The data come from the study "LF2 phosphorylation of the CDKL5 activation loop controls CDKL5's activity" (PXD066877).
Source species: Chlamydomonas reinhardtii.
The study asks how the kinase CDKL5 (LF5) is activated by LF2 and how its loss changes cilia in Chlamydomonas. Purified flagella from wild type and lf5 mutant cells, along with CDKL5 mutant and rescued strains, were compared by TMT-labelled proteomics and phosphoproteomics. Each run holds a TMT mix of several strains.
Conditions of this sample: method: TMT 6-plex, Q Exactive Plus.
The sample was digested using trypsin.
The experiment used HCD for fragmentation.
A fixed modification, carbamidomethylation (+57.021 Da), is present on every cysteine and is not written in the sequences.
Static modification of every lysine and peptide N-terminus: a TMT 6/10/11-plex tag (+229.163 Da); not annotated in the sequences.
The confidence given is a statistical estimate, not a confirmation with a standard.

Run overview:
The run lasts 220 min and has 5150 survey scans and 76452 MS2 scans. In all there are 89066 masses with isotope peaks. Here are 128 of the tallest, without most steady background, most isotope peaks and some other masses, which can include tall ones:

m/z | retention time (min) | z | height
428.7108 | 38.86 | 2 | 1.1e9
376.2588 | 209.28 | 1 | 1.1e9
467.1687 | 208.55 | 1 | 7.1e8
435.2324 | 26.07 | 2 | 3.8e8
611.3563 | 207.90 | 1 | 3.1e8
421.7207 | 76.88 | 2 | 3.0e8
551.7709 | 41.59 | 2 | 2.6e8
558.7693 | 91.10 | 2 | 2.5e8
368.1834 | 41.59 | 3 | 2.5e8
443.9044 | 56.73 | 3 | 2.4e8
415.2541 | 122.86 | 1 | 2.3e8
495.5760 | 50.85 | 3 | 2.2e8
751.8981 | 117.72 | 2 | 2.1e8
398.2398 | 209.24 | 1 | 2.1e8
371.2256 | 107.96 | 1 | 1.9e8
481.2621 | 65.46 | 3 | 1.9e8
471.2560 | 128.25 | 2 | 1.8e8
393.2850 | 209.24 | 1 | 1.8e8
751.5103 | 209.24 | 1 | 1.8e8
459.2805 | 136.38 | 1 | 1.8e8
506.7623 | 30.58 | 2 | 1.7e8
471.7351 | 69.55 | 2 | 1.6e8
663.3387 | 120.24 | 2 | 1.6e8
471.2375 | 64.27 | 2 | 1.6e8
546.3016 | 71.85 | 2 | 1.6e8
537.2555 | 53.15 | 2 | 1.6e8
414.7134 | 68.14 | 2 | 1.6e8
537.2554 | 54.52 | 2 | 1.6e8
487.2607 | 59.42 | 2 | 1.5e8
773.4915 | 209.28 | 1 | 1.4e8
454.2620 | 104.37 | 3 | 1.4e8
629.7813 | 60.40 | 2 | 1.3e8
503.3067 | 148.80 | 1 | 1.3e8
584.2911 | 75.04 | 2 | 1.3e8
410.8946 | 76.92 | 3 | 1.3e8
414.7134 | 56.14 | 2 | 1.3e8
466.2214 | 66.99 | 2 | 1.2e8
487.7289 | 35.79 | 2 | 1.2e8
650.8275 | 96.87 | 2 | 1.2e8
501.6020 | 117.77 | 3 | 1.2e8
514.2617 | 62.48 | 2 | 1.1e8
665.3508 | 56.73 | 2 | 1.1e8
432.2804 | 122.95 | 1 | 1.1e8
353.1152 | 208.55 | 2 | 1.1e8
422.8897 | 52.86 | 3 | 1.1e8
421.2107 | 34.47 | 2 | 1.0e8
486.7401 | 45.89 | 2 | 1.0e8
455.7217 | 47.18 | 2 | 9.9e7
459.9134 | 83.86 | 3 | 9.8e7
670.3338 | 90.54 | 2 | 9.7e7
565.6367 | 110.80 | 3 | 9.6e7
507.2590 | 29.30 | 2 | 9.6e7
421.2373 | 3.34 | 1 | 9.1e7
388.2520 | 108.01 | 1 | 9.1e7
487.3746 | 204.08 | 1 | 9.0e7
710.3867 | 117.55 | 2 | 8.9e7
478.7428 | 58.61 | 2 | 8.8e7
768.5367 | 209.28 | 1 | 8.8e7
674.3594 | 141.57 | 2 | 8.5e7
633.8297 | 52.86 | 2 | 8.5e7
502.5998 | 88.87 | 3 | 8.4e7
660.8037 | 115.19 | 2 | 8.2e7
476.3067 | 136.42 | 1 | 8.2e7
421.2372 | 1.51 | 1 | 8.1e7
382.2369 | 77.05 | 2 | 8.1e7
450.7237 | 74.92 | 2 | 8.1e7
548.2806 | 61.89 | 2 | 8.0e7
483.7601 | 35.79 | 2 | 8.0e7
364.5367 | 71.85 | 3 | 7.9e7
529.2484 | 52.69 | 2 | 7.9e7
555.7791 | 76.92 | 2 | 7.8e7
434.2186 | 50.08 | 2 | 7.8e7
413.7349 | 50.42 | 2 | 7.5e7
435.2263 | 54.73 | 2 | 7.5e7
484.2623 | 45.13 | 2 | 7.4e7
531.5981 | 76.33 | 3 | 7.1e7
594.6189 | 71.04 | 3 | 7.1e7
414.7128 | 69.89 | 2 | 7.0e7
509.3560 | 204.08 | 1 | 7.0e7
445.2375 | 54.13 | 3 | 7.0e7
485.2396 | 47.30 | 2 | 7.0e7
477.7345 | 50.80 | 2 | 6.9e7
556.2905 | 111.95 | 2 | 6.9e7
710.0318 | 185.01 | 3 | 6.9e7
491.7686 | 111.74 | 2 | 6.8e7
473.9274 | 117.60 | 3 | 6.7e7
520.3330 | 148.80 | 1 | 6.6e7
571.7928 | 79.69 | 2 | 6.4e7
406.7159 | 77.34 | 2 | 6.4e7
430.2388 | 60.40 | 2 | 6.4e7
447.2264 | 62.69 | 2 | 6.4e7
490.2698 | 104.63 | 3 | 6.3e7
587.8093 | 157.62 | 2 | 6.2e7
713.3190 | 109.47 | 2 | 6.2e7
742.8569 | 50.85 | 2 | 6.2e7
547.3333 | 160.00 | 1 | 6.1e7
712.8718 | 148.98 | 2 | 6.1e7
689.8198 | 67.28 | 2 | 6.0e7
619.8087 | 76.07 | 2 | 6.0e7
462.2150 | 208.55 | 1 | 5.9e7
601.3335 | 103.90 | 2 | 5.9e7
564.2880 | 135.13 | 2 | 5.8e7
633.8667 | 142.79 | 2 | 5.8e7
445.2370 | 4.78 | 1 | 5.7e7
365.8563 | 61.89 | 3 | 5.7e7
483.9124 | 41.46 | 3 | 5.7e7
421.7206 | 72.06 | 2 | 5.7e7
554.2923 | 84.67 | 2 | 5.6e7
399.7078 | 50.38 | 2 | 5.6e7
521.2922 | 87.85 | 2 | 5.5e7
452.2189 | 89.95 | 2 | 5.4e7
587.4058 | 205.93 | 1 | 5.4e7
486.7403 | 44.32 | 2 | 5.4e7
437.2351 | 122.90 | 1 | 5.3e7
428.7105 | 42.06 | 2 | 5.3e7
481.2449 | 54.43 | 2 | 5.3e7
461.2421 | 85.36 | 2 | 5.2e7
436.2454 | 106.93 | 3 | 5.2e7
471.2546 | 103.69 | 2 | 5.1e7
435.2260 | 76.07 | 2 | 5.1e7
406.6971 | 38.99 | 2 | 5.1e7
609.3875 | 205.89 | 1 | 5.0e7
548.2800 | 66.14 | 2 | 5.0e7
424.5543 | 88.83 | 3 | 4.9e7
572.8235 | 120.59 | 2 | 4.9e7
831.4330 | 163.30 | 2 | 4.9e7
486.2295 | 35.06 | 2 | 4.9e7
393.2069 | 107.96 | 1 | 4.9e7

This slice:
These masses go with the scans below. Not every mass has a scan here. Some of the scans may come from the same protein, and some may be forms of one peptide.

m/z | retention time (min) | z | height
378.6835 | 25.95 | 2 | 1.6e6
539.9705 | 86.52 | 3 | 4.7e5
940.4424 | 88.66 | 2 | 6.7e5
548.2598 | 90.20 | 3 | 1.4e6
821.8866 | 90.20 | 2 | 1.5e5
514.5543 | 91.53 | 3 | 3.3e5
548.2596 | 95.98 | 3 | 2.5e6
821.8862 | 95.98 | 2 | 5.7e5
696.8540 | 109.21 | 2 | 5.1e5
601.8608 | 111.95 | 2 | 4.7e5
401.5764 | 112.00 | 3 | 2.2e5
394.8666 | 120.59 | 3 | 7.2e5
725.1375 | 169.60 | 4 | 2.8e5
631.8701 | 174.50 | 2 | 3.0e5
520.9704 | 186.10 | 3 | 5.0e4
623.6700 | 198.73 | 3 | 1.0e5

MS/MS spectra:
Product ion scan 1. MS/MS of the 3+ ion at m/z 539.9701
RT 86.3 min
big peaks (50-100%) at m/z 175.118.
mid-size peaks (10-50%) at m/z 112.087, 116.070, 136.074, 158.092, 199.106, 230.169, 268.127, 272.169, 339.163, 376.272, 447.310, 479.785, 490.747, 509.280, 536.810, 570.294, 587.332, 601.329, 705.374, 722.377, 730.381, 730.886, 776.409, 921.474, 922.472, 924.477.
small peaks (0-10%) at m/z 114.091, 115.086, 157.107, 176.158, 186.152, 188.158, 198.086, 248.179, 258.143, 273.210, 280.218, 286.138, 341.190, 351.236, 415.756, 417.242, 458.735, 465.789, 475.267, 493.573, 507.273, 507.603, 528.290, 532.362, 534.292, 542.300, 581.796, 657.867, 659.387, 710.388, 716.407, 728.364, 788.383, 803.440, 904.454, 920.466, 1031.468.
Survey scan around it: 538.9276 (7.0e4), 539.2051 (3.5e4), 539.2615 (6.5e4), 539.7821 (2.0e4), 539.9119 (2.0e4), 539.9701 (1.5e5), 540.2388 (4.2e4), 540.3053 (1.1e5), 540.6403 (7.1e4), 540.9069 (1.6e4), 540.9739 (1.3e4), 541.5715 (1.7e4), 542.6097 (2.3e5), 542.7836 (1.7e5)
Top candidate: KNEQNELER
Probability correct: 99%
Next best: -
Protein: Outer dynein arm-docking complex protein DC3 (ODA14, Q7Y0H2)
Fragment ions: y1 +R 175.118, y3 +LE 417.242, y6 +QNE 788.383, y8 +NE 1031.468, b2 2+ +KN 351.236, b3 2+ +E 415.756, b4 2+ +Q 479.785, b5 2+ +N 536.810, b6 2+ +E 601.329, b7 2+ +L 657.867, y1-H2O 157.107, y1-NH3 158.092, b5-NH3 2+ 528.290, p-NH3 3+ 534.292, imm(R-NH3) 112.087, tag ion 230.169

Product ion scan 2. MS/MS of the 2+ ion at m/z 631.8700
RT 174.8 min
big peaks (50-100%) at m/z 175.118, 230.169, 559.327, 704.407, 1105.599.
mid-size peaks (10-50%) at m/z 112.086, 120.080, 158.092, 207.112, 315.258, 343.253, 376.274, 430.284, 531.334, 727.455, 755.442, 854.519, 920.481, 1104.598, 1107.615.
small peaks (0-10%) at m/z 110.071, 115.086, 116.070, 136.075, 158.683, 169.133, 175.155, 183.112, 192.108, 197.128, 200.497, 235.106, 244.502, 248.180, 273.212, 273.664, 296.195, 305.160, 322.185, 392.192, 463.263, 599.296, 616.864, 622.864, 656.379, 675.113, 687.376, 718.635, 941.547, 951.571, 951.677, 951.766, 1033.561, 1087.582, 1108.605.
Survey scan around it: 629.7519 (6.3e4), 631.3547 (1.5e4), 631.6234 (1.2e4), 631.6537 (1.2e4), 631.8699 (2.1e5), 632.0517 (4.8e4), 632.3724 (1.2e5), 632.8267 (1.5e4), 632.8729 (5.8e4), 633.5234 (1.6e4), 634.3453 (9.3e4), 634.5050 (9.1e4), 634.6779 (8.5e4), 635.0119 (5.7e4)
Top candidate: ISEPVVSFR
Probability correct: 99%
Next best: -
Protein: Elongation factor Tu, chloroplastic (CHLRE_12g516200v5, A8JHX9)
Fragment ions: y1 +R 175.118, y2 +F 322.185, y6 704.407, y8 +SE 920.481, b1 +I 343.253, b2 +S 430.284, b3 +E 559.327, b4 +P 656.379, b5 +V 755.442, b6 +V 854.519, b7 +S 941.547, y1-NH3 158.092, y2-NH3 305.160, y3-NH3 392.192, y6-NH3 687.376, a1 315.258, a3 531.334, a5 727.455, p-H2O 2+ 622.864, PV-CO internal 169.133, PV internal 197.128, SF-CO internal 207.112, SF internal 235.106, PVV internal 296.195, imm(R-NH3) 112.086, imm(F) 120.080, tag ion 230.169

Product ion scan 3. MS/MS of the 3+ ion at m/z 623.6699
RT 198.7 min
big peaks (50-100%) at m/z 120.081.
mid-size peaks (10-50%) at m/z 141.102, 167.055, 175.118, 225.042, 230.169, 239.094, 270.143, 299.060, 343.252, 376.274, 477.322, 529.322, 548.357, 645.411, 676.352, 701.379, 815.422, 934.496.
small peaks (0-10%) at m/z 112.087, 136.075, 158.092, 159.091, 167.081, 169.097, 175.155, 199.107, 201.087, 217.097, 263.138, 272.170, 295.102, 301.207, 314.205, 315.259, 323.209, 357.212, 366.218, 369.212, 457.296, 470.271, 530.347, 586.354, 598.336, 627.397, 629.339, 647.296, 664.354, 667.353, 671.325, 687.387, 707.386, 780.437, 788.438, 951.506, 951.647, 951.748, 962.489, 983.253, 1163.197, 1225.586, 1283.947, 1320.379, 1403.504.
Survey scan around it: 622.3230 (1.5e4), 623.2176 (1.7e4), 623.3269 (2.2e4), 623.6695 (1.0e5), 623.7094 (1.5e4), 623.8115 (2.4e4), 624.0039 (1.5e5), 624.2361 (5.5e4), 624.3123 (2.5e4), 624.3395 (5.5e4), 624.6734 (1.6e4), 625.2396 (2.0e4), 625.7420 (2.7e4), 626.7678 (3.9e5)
Top candidate: LWGDNFFDPATK
Probability correct: 99%
Next best: -
Protein: Elongation factor Tu, chloroplastic (CHLRE_12g516200v5, A8JHX9)
Fragment ions: y1 +K 376.274, y2 +T 477.322, y3 +A 548.357, y4 +P 645.411, y4 2+ 323.209, b1 +L 343.252, b3 +WG 586.354, b4 +D 701.379, b5 +N 815.422, b6 +F 962.489, y3-H2O 530.347, y4-H2O 627.397, y4-H2O 2+ 314.205, a1 315.259, a6 934.496, PA-CO internal 141.102, PA internal 169.097, PAT internal 270.143, imm(F) 120.081, imm(W) 159.091, tag ion 230.169

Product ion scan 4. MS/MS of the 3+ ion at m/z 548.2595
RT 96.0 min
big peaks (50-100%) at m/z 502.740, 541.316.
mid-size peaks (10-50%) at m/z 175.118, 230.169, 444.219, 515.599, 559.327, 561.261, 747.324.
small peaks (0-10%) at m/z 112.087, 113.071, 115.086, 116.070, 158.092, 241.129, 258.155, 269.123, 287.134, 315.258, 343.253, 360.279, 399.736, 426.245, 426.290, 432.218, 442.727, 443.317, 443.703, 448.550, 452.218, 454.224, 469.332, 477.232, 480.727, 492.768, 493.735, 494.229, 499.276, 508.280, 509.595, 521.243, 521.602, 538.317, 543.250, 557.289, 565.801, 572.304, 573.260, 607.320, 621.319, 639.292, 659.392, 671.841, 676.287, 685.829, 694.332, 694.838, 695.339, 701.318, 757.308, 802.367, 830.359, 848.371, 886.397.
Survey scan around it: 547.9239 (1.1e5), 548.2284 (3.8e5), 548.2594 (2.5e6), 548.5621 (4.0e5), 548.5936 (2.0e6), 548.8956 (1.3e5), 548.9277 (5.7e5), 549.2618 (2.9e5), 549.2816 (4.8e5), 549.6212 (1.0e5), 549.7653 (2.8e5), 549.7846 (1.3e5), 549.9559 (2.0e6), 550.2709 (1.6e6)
Top candidate: LT(+79.97)DTRADEQER
Probability correct: 98%
Next best: -
Protein: Elongation factor Tu, chloroplastic (CHLRE_12g516200v5, A8JHX9)
Fragment ions: y1 +R 175.118, y3 +QE 432.218, y4 +E 561.261, y5 +D 676.287, y6 +A 747.324, y7 2+ +R 452.218, y8 2+ +T 502.740, b1 +L 343.253, b3 +T(+79.97)D 639.292, y1-NH3 158.092, y2-NH3 287.134, y4-H2O 543.250, y7-NH3 886.397, y7-NH3 2+ 443.703, y8-H2O 2+ 493.735, y8-NH3 2+ 494.229, b2-H3PO4 426.290, b3-H3PO4 541.316, b5-H3PO4 2+ 399.736, b7-H3PO4 2+ 492.768, b8-H3PO4 2+ 557.289, b9-H3PO4 2+ 621.319, a1 315.258, p-H3PO4 3+ 515.599, TR internal 258.155, DTRA internal 444.219, imm(R-NH3) 112.087, tag ion 230.169

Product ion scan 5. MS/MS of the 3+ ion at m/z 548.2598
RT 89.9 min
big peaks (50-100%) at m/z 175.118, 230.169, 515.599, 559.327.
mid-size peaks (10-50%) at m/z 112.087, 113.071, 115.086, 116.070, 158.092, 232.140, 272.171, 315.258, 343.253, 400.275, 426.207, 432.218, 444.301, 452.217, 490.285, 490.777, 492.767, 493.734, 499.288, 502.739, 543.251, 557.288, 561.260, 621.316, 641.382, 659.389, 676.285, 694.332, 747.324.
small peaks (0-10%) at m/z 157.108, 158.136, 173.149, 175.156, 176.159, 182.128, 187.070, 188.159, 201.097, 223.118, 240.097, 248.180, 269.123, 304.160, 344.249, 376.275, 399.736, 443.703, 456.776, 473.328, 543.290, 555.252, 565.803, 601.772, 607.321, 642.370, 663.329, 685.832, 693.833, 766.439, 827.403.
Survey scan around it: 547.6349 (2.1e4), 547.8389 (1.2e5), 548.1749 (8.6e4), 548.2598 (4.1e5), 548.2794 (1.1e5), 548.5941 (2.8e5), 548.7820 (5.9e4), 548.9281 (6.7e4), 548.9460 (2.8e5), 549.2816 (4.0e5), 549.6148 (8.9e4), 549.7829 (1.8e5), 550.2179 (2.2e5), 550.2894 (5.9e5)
Same precursor as scan 4, but 6 min earlier. A modification may sit on another residue here, which would move the fragments between the two sites. Recurring here: that scan's b1, y1, y3, y4, y5, y6 and y7 2+.
Top candidate: LTDT(+79.97)RADEQER
Probability correct: 99%
Next best: -
Protein: Elongation factor Tu, chloroplastic (CHLRE_12g516200v5, A8JHX9)
Fragment ions: y1 +R 175.118, y2 +E 304.160, y3 +Q 432.218, y4 +E 561.260, y5 +D 676.285, y6 +A 747.324, y7 2+ +R 452.217, b1 +L 343.253, b2 +T 444.301, b3 +D 559.327, y1-H2O 157.108, y1-NH3 158.092, y4-H2O 543.251, y7-NH3 2+ 443.703, y8-H3PO4 2+ 493.734, y10-H3PO4 2+ 601.772, b4-H3PO4 642.370, b5-H3PO4 2+ 399.736, b7-H3PO4 2+ 492.767, b8-H3PO4 2+ 557.288, b9-H3PO4 2+ 621.316, b10-H3PO4 2+ 685.832, a1 315.258, p-H3PO4 3+ 515.599, AD internal 187.070, imm(R-NH3) 112.087, tag ion 230.169

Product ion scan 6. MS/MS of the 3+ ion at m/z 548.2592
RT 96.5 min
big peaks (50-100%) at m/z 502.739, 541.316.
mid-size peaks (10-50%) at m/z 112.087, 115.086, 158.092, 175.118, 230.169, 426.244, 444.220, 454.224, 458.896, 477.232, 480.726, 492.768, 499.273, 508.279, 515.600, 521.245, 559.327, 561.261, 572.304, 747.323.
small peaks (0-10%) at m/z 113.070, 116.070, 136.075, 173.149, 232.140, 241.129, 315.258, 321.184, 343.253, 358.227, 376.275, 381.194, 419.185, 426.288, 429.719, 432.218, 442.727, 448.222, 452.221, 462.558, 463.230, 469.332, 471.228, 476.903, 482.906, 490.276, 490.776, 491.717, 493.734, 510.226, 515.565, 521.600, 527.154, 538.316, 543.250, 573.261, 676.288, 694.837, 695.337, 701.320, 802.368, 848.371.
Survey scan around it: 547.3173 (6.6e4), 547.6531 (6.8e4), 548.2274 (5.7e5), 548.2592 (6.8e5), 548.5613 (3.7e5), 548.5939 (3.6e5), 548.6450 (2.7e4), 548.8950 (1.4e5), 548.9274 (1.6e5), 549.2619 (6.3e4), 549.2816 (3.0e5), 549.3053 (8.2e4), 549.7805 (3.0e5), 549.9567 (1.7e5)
The same precursor as scan 4. Shared peaks include that scan's b1, y1, y3, y4, y5, y6, y7 2+ and y8 2+.
Top candidate: LT(+79.97)DTRADEQER
Probability correct: 80%
Next best: LTDT(+79.97)RADEQER (20%)
The peaks do not settle the modification site.
Protein: Elongation factor Tu, chloroplastic (CHLRE_12g516200v5, A8JHX9)
Fragment ions, taking the likeliest candidate: y1 +R 175.118, y3 +QE 432.218, y4 +E 561.261, y5 +D 676.288, y6 +A 747.323, y7 2+ +R 452.221, y8 2+ +T 502.739, b1 +L 343.253, y1-NH3 158.092, y4-H2O 543.250, y8-H2O 2+ 493.734, b2-H3PO4 426.288, b3-H3PO4 541.316, b7-H3PO4 2+ 492.768, a1 315.258, p-H3PO4 3+ 515.600, DTRA internal 444.220, imm(R-NH3) 112.087, tag ion 230.169

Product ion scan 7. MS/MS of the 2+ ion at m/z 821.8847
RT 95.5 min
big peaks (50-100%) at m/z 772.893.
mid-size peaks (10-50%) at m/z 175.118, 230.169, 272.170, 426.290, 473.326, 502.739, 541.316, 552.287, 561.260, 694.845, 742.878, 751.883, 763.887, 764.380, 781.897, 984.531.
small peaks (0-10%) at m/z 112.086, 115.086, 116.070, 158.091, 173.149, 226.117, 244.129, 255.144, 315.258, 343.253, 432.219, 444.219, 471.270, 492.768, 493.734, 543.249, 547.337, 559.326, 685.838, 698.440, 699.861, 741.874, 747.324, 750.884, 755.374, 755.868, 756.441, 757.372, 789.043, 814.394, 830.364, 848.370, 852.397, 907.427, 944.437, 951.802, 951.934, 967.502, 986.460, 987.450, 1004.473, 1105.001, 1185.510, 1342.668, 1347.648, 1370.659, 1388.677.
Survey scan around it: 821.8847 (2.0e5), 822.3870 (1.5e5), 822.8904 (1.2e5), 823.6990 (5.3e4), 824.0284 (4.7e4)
The same neutral mass as scan 4, at another charge. The peaks in common include that scan's b1, y1, y3, y4, y6 and y8 2+.
Top candidate: LT(+79.97)DTRADEQER
Probability correct: 95%
Next best: -
Protein: Elongation factor Tu, chloroplastic (CHLRE_12g516200v5, A8JHX9)
Fragment ions: y1 +R 175.118, y3 +QE 432.219, y4 +E 561.260, y6 +AD 747.324, y8 +TR 1004.473, y8 2+ 502.739, b1 +L 343.253, y1-NH3 158.091, y4-H2O 543.249, y8-H2O 986.460, y8-NH3 987.450, y8-H2O 2+ 493.734, b2-H3PO4 426.290, b3-H3PO4 541.316, b7-H3PO4 984.531, b7-H3PO4 2+ 492.768, b10-H3PO4 1370.659, b10-H3PO4 2+ 685.838, a1 315.258, p-H3PO4 2+ 772.893, DTRA internal 444.219, imm(R-NH3) 112.086, tag ion 230.169

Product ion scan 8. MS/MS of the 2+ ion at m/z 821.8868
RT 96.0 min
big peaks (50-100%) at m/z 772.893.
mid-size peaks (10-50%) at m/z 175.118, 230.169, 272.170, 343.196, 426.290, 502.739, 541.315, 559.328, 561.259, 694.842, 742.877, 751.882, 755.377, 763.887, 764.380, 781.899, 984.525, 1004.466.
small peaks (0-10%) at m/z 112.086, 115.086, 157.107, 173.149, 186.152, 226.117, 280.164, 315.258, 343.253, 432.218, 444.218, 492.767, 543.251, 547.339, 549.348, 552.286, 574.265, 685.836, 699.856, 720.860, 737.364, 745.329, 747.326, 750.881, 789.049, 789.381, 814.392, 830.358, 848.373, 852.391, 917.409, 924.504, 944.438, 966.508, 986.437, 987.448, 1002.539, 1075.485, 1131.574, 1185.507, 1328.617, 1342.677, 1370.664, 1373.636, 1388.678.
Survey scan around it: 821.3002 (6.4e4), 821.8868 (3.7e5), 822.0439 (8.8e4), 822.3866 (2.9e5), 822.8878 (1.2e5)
Same neutral mass as scan 5, at another charge, but 6 min later. A modification may sit on another residue here, which would move the fragments between the two sites. Recurring here: scan 5's b1, y1, y3, y4 and y6.
Top candidate: LT(+79.97)DTRADEQER
Probability correct: 99%
Next best: -
Protein: Elongation factor Tu, chloroplastic (CHLRE_12g516200v5, A8JHX9)
Fragment ions: y1 +R 175.118, y3 +QE 432.218, y4 +E 561.259, y6 +AD 747.326, y8 +TR 1004.466, y8 2+ 502.739, b1 +L 343.253, y1-H2O 157.107, y4-H2O 543.251, y8-NH3 987.448, b2-H3PO4 426.290, b3-H3PO4 541.315, b7-H3PO4 984.525, b7-H3PO4 2+ 492.767, b10-H3PO4 1370.664, b10-H3PO4 2+ 685.836, a1 315.258, p-H3PO4 2+ 772.893, DTRA internal 444.218, imm(R-NH3) 112.086, tag ion 230.169

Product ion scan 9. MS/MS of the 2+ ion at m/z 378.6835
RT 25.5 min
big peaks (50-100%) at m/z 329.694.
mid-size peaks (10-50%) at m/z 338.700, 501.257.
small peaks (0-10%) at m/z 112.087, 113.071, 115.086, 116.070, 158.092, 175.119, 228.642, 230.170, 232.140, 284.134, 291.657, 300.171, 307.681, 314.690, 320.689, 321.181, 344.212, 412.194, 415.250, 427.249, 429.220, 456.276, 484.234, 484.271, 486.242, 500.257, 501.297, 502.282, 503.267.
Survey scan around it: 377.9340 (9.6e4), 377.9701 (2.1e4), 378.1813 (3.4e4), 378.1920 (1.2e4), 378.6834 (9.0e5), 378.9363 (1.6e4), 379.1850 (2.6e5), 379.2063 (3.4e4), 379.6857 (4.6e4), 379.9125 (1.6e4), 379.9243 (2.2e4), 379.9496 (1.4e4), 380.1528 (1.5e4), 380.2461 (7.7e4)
Top candidate: no confident match

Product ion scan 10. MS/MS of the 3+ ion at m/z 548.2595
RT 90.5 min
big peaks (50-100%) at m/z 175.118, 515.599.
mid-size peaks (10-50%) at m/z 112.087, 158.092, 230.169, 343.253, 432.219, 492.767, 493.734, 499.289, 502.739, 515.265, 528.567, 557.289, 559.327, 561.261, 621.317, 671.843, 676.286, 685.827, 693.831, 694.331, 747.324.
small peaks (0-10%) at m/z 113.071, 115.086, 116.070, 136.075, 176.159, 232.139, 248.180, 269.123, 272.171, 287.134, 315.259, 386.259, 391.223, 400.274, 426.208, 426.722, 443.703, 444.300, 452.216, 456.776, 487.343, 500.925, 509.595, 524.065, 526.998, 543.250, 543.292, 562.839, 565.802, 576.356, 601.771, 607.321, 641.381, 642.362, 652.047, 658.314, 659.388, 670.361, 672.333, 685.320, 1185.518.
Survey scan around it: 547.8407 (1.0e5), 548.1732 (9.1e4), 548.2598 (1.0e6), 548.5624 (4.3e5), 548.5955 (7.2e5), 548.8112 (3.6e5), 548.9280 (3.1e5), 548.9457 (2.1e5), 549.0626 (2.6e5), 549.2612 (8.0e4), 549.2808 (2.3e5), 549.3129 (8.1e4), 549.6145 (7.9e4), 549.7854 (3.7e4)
The same precursor as scan 4, but 6 min earlier. A modification may sit on another residue here, which would move the fragments between the two sites. The peaks in common include that scan's b1, y1, y3, y4, y5, y6 and y7 2+.
Top candidate: LTDT(+79.97)RADEQER
Probability correct: 99%
Next best: -
Protein: Elongation factor Tu, chloroplastic (CHLRE_12g516200v5, A8JHX9)
Fragment ions: y1 +R 175.118, y3 +QE 432.219, y4 +E 561.261, y5 +D 676.286, y6 +A 747.324, y7 2+ +R 452.216, b1 +L 343.253, b2 +T 444.300, b3 +D 559.327, y1-NH3 158.092, y2-NH3 287.134, y4-H2O 543.250, y7-NH3 2+ 443.703, y8-H3PO4 2+ 493.734, y10-H3PO4 2+ 601.771, b4-H3PO4 642.362, b7-H3PO4 2+ 492.767, b8-H3PO4 2+ 557.289, b9-H3PO4 2+ 621.317, a1 315.259, p-H3PO4 3+ 515.599, imm(R-NH3) 112.087, tag ion 230.169

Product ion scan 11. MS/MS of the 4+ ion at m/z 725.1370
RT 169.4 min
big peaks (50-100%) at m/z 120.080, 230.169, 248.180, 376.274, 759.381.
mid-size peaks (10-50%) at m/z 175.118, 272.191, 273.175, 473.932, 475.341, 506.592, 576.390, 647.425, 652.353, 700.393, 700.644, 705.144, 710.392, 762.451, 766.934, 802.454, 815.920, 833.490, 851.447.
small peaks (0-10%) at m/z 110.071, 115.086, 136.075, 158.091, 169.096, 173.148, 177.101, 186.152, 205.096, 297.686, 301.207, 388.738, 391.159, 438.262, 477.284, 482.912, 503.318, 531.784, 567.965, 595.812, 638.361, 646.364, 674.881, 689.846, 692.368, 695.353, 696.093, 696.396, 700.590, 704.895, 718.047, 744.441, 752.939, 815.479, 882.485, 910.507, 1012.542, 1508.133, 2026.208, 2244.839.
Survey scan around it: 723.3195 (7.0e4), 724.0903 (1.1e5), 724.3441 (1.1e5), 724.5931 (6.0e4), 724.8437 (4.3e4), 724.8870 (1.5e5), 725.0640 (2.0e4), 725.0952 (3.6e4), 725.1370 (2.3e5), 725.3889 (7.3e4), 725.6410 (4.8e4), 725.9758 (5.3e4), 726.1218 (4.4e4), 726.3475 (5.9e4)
Top candidate: no peptide assigned

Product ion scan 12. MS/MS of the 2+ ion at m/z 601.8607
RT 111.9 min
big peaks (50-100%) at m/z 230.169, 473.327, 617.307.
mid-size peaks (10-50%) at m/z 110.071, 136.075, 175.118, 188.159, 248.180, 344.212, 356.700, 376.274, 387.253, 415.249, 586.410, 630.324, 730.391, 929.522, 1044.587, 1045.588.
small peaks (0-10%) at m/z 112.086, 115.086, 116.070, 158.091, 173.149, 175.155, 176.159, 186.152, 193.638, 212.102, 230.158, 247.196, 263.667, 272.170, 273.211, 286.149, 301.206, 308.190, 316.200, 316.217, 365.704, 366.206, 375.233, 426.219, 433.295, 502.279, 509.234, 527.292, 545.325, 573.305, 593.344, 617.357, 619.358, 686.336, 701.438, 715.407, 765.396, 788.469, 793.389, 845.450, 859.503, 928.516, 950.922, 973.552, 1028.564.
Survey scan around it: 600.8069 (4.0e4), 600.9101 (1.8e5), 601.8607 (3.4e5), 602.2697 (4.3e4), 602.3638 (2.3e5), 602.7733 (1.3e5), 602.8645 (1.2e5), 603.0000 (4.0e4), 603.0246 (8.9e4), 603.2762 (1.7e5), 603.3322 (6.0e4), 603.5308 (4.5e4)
Top candidate: NASDLPK
Probability correct: 99%
Next best: -
Protein: Elongation factor Tu, chloroplastic (CHLRE_12g516200v5, A8JHX9)
Fragment ions: y1 +K 376.274, y2 +P 473.327, y3 +L 586.410, y4 +D 701.438, y5 +S 788.469, y6 +A 859.503, b1 +N 344.212, b2 +A 415.249, b3 +S 502.279, b4 +D 617.307, b5 +L 730.391, a1 316.217, a2 387.253, p-NH3 2+ 593.344, tag ion 230.169

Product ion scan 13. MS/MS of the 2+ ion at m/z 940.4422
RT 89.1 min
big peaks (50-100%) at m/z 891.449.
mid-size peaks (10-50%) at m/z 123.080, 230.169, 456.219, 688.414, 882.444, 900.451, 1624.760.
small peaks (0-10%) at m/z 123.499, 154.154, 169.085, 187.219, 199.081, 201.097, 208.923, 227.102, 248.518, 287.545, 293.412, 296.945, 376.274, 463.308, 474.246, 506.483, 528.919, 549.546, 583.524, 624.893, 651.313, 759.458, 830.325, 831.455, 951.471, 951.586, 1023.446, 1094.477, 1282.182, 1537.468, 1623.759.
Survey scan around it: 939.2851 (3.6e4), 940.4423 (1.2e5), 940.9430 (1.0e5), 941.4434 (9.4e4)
Top candidate: no reliable match

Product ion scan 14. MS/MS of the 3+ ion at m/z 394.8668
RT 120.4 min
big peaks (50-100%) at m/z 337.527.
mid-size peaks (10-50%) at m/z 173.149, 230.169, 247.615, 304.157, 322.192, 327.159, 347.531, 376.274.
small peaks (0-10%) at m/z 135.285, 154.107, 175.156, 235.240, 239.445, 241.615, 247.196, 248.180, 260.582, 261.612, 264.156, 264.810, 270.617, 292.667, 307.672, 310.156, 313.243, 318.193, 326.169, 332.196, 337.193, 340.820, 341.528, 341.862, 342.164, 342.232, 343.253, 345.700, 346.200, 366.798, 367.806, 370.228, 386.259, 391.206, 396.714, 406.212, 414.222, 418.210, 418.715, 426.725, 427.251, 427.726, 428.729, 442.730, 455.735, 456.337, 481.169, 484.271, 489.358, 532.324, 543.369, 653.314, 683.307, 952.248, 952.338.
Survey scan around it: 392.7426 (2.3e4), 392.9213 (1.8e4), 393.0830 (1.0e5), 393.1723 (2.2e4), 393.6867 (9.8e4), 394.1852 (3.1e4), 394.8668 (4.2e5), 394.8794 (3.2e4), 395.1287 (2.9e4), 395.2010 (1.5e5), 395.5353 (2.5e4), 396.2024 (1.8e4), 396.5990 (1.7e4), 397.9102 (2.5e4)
Top candidate: no peptide assigned

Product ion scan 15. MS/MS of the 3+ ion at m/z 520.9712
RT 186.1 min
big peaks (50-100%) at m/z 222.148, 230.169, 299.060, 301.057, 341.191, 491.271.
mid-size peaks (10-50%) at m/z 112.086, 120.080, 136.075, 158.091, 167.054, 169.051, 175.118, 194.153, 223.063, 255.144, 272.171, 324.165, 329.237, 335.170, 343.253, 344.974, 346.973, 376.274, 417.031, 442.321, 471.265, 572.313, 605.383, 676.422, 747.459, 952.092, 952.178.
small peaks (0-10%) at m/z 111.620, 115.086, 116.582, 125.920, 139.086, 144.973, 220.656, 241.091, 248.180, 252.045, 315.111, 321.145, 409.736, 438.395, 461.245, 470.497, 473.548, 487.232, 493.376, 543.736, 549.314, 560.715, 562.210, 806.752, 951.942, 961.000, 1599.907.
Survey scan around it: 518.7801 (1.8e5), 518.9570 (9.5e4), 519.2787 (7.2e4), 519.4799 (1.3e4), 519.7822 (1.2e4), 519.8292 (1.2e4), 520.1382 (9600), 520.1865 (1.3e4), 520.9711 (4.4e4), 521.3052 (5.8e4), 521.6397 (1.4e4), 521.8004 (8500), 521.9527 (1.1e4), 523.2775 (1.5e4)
Top candidate: VIYAAELTAQPR
Probability correct: 99%
Next best: -
Protein: Elongation factor Tu, chloroplastic (CHLRE_12g516200v5, A8JHX9)
Fragment ions: y1 +R 175.118, y2 +P 272.171, y4 +AQ 471.265, y5 +T 572.313, b1 +V 329.237, b2 +I 442.321, b3 +Y 605.383, b4 +A 676.422, b5 +A 747.459, y1-NH3 158.091, y2-NH3 255.144, imm(R-NH3) 112.086, imm(Y) 136.075, tag ion 230.169

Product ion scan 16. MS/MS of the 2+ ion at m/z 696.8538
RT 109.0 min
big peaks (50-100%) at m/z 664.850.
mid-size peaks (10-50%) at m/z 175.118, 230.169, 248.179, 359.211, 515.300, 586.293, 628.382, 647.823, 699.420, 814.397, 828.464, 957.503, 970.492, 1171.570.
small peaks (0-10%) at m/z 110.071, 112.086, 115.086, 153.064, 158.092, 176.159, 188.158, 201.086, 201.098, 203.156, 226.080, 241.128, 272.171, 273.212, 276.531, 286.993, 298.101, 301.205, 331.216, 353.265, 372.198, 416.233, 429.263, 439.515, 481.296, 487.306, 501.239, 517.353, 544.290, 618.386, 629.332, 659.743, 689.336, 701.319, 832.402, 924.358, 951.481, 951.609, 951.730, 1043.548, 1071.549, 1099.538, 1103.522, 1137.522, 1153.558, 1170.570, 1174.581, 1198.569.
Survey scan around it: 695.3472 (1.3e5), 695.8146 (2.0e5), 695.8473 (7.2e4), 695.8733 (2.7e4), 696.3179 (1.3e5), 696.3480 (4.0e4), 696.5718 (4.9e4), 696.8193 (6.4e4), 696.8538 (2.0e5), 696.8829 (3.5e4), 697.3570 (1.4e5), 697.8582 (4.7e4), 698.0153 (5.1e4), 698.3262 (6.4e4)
Top candidate: EGVLAEENM(+15.99)R
Probability correct: 99%
Next best: -
Protein: Elongation factor Tu, chloroplastic (CHLRE_12g516200v5, A8JHX9)
Fragment ions: y1 +R 175.118, b1 +E 359.211, b2 +G 416.233, b3 +V 515.300, b4 +L 628.382, b5 +A 699.420, b6 +E 828.464, b7 +E 957.503, b8 +N 1071.549, y1-NH3 158.092, y3-CH4SO 372.198, y4-CH4SO 501.239, y6-CH4SO 701.319, y7-CH4SO 814.397, y9-CH4SO 970.492, a1 331.216, a3 487.306, a8 1043.548, p-CH4SO 2+ 664.850, imm(R-NH3) 112.086, tag ion 230.169

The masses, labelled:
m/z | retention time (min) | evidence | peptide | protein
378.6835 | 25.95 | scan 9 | unknown | -
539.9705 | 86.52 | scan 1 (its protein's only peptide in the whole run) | KNEQNELER | ODA14 (rests on one peptide)
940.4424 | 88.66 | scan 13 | unknown | -
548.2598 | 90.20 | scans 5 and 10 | LTDT(+79.97)RADEQER | Elongation factor Tu, chloroplastic (A8JHX9)
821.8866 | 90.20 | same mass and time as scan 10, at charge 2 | LTDT(+79.97)RADEQER | Elongation factor Tu, chloroplastic (A8JHX9)
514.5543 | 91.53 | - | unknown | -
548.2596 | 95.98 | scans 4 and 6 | LT(+79.97)DTRADEQER | Elongation factor Tu, chloroplastic (A8JHX9)
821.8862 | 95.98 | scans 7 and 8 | LT(+79.97)DTRADEQER | Elongation factor Tu, chloroplastic (A8JHX9)
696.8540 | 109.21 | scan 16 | EGVLAEENM(+15.99)R | Elongation factor Tu, chloroplastic (A8JHX9)
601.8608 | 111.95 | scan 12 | NASDLPK | Elongation factor Tu, chloroplastic (A8JHX9)
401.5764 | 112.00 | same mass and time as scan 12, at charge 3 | NASDLPK | Elongation factor Tu, chloroplastic (A8JHX9)
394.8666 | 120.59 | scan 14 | unknown | -
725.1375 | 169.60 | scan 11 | unknown | -
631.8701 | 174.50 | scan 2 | ISEPVVSFR | Elongation factor Tu, chloroplastic (A8JHX9)
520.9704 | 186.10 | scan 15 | VIYAAELTAQPR | Elongation factor Tu, chloroplastic (A8JHX9)
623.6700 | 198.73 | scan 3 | LWGDNFFDPATK | Elongation factor Tu, chloroplastic (A8JHX9)

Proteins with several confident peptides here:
- Scans 2, 3, 4, 5, 6, 7, 8, 10, 12, 15 and 16: 6 peptides of Elongation factor Tu, chloroplastic (CHLRE_12g516200v5, A8JHX9). These scans cover residues 56-66, 244-255, 499-505, 559-567, 676-685 and 715-726 of its 845 residues.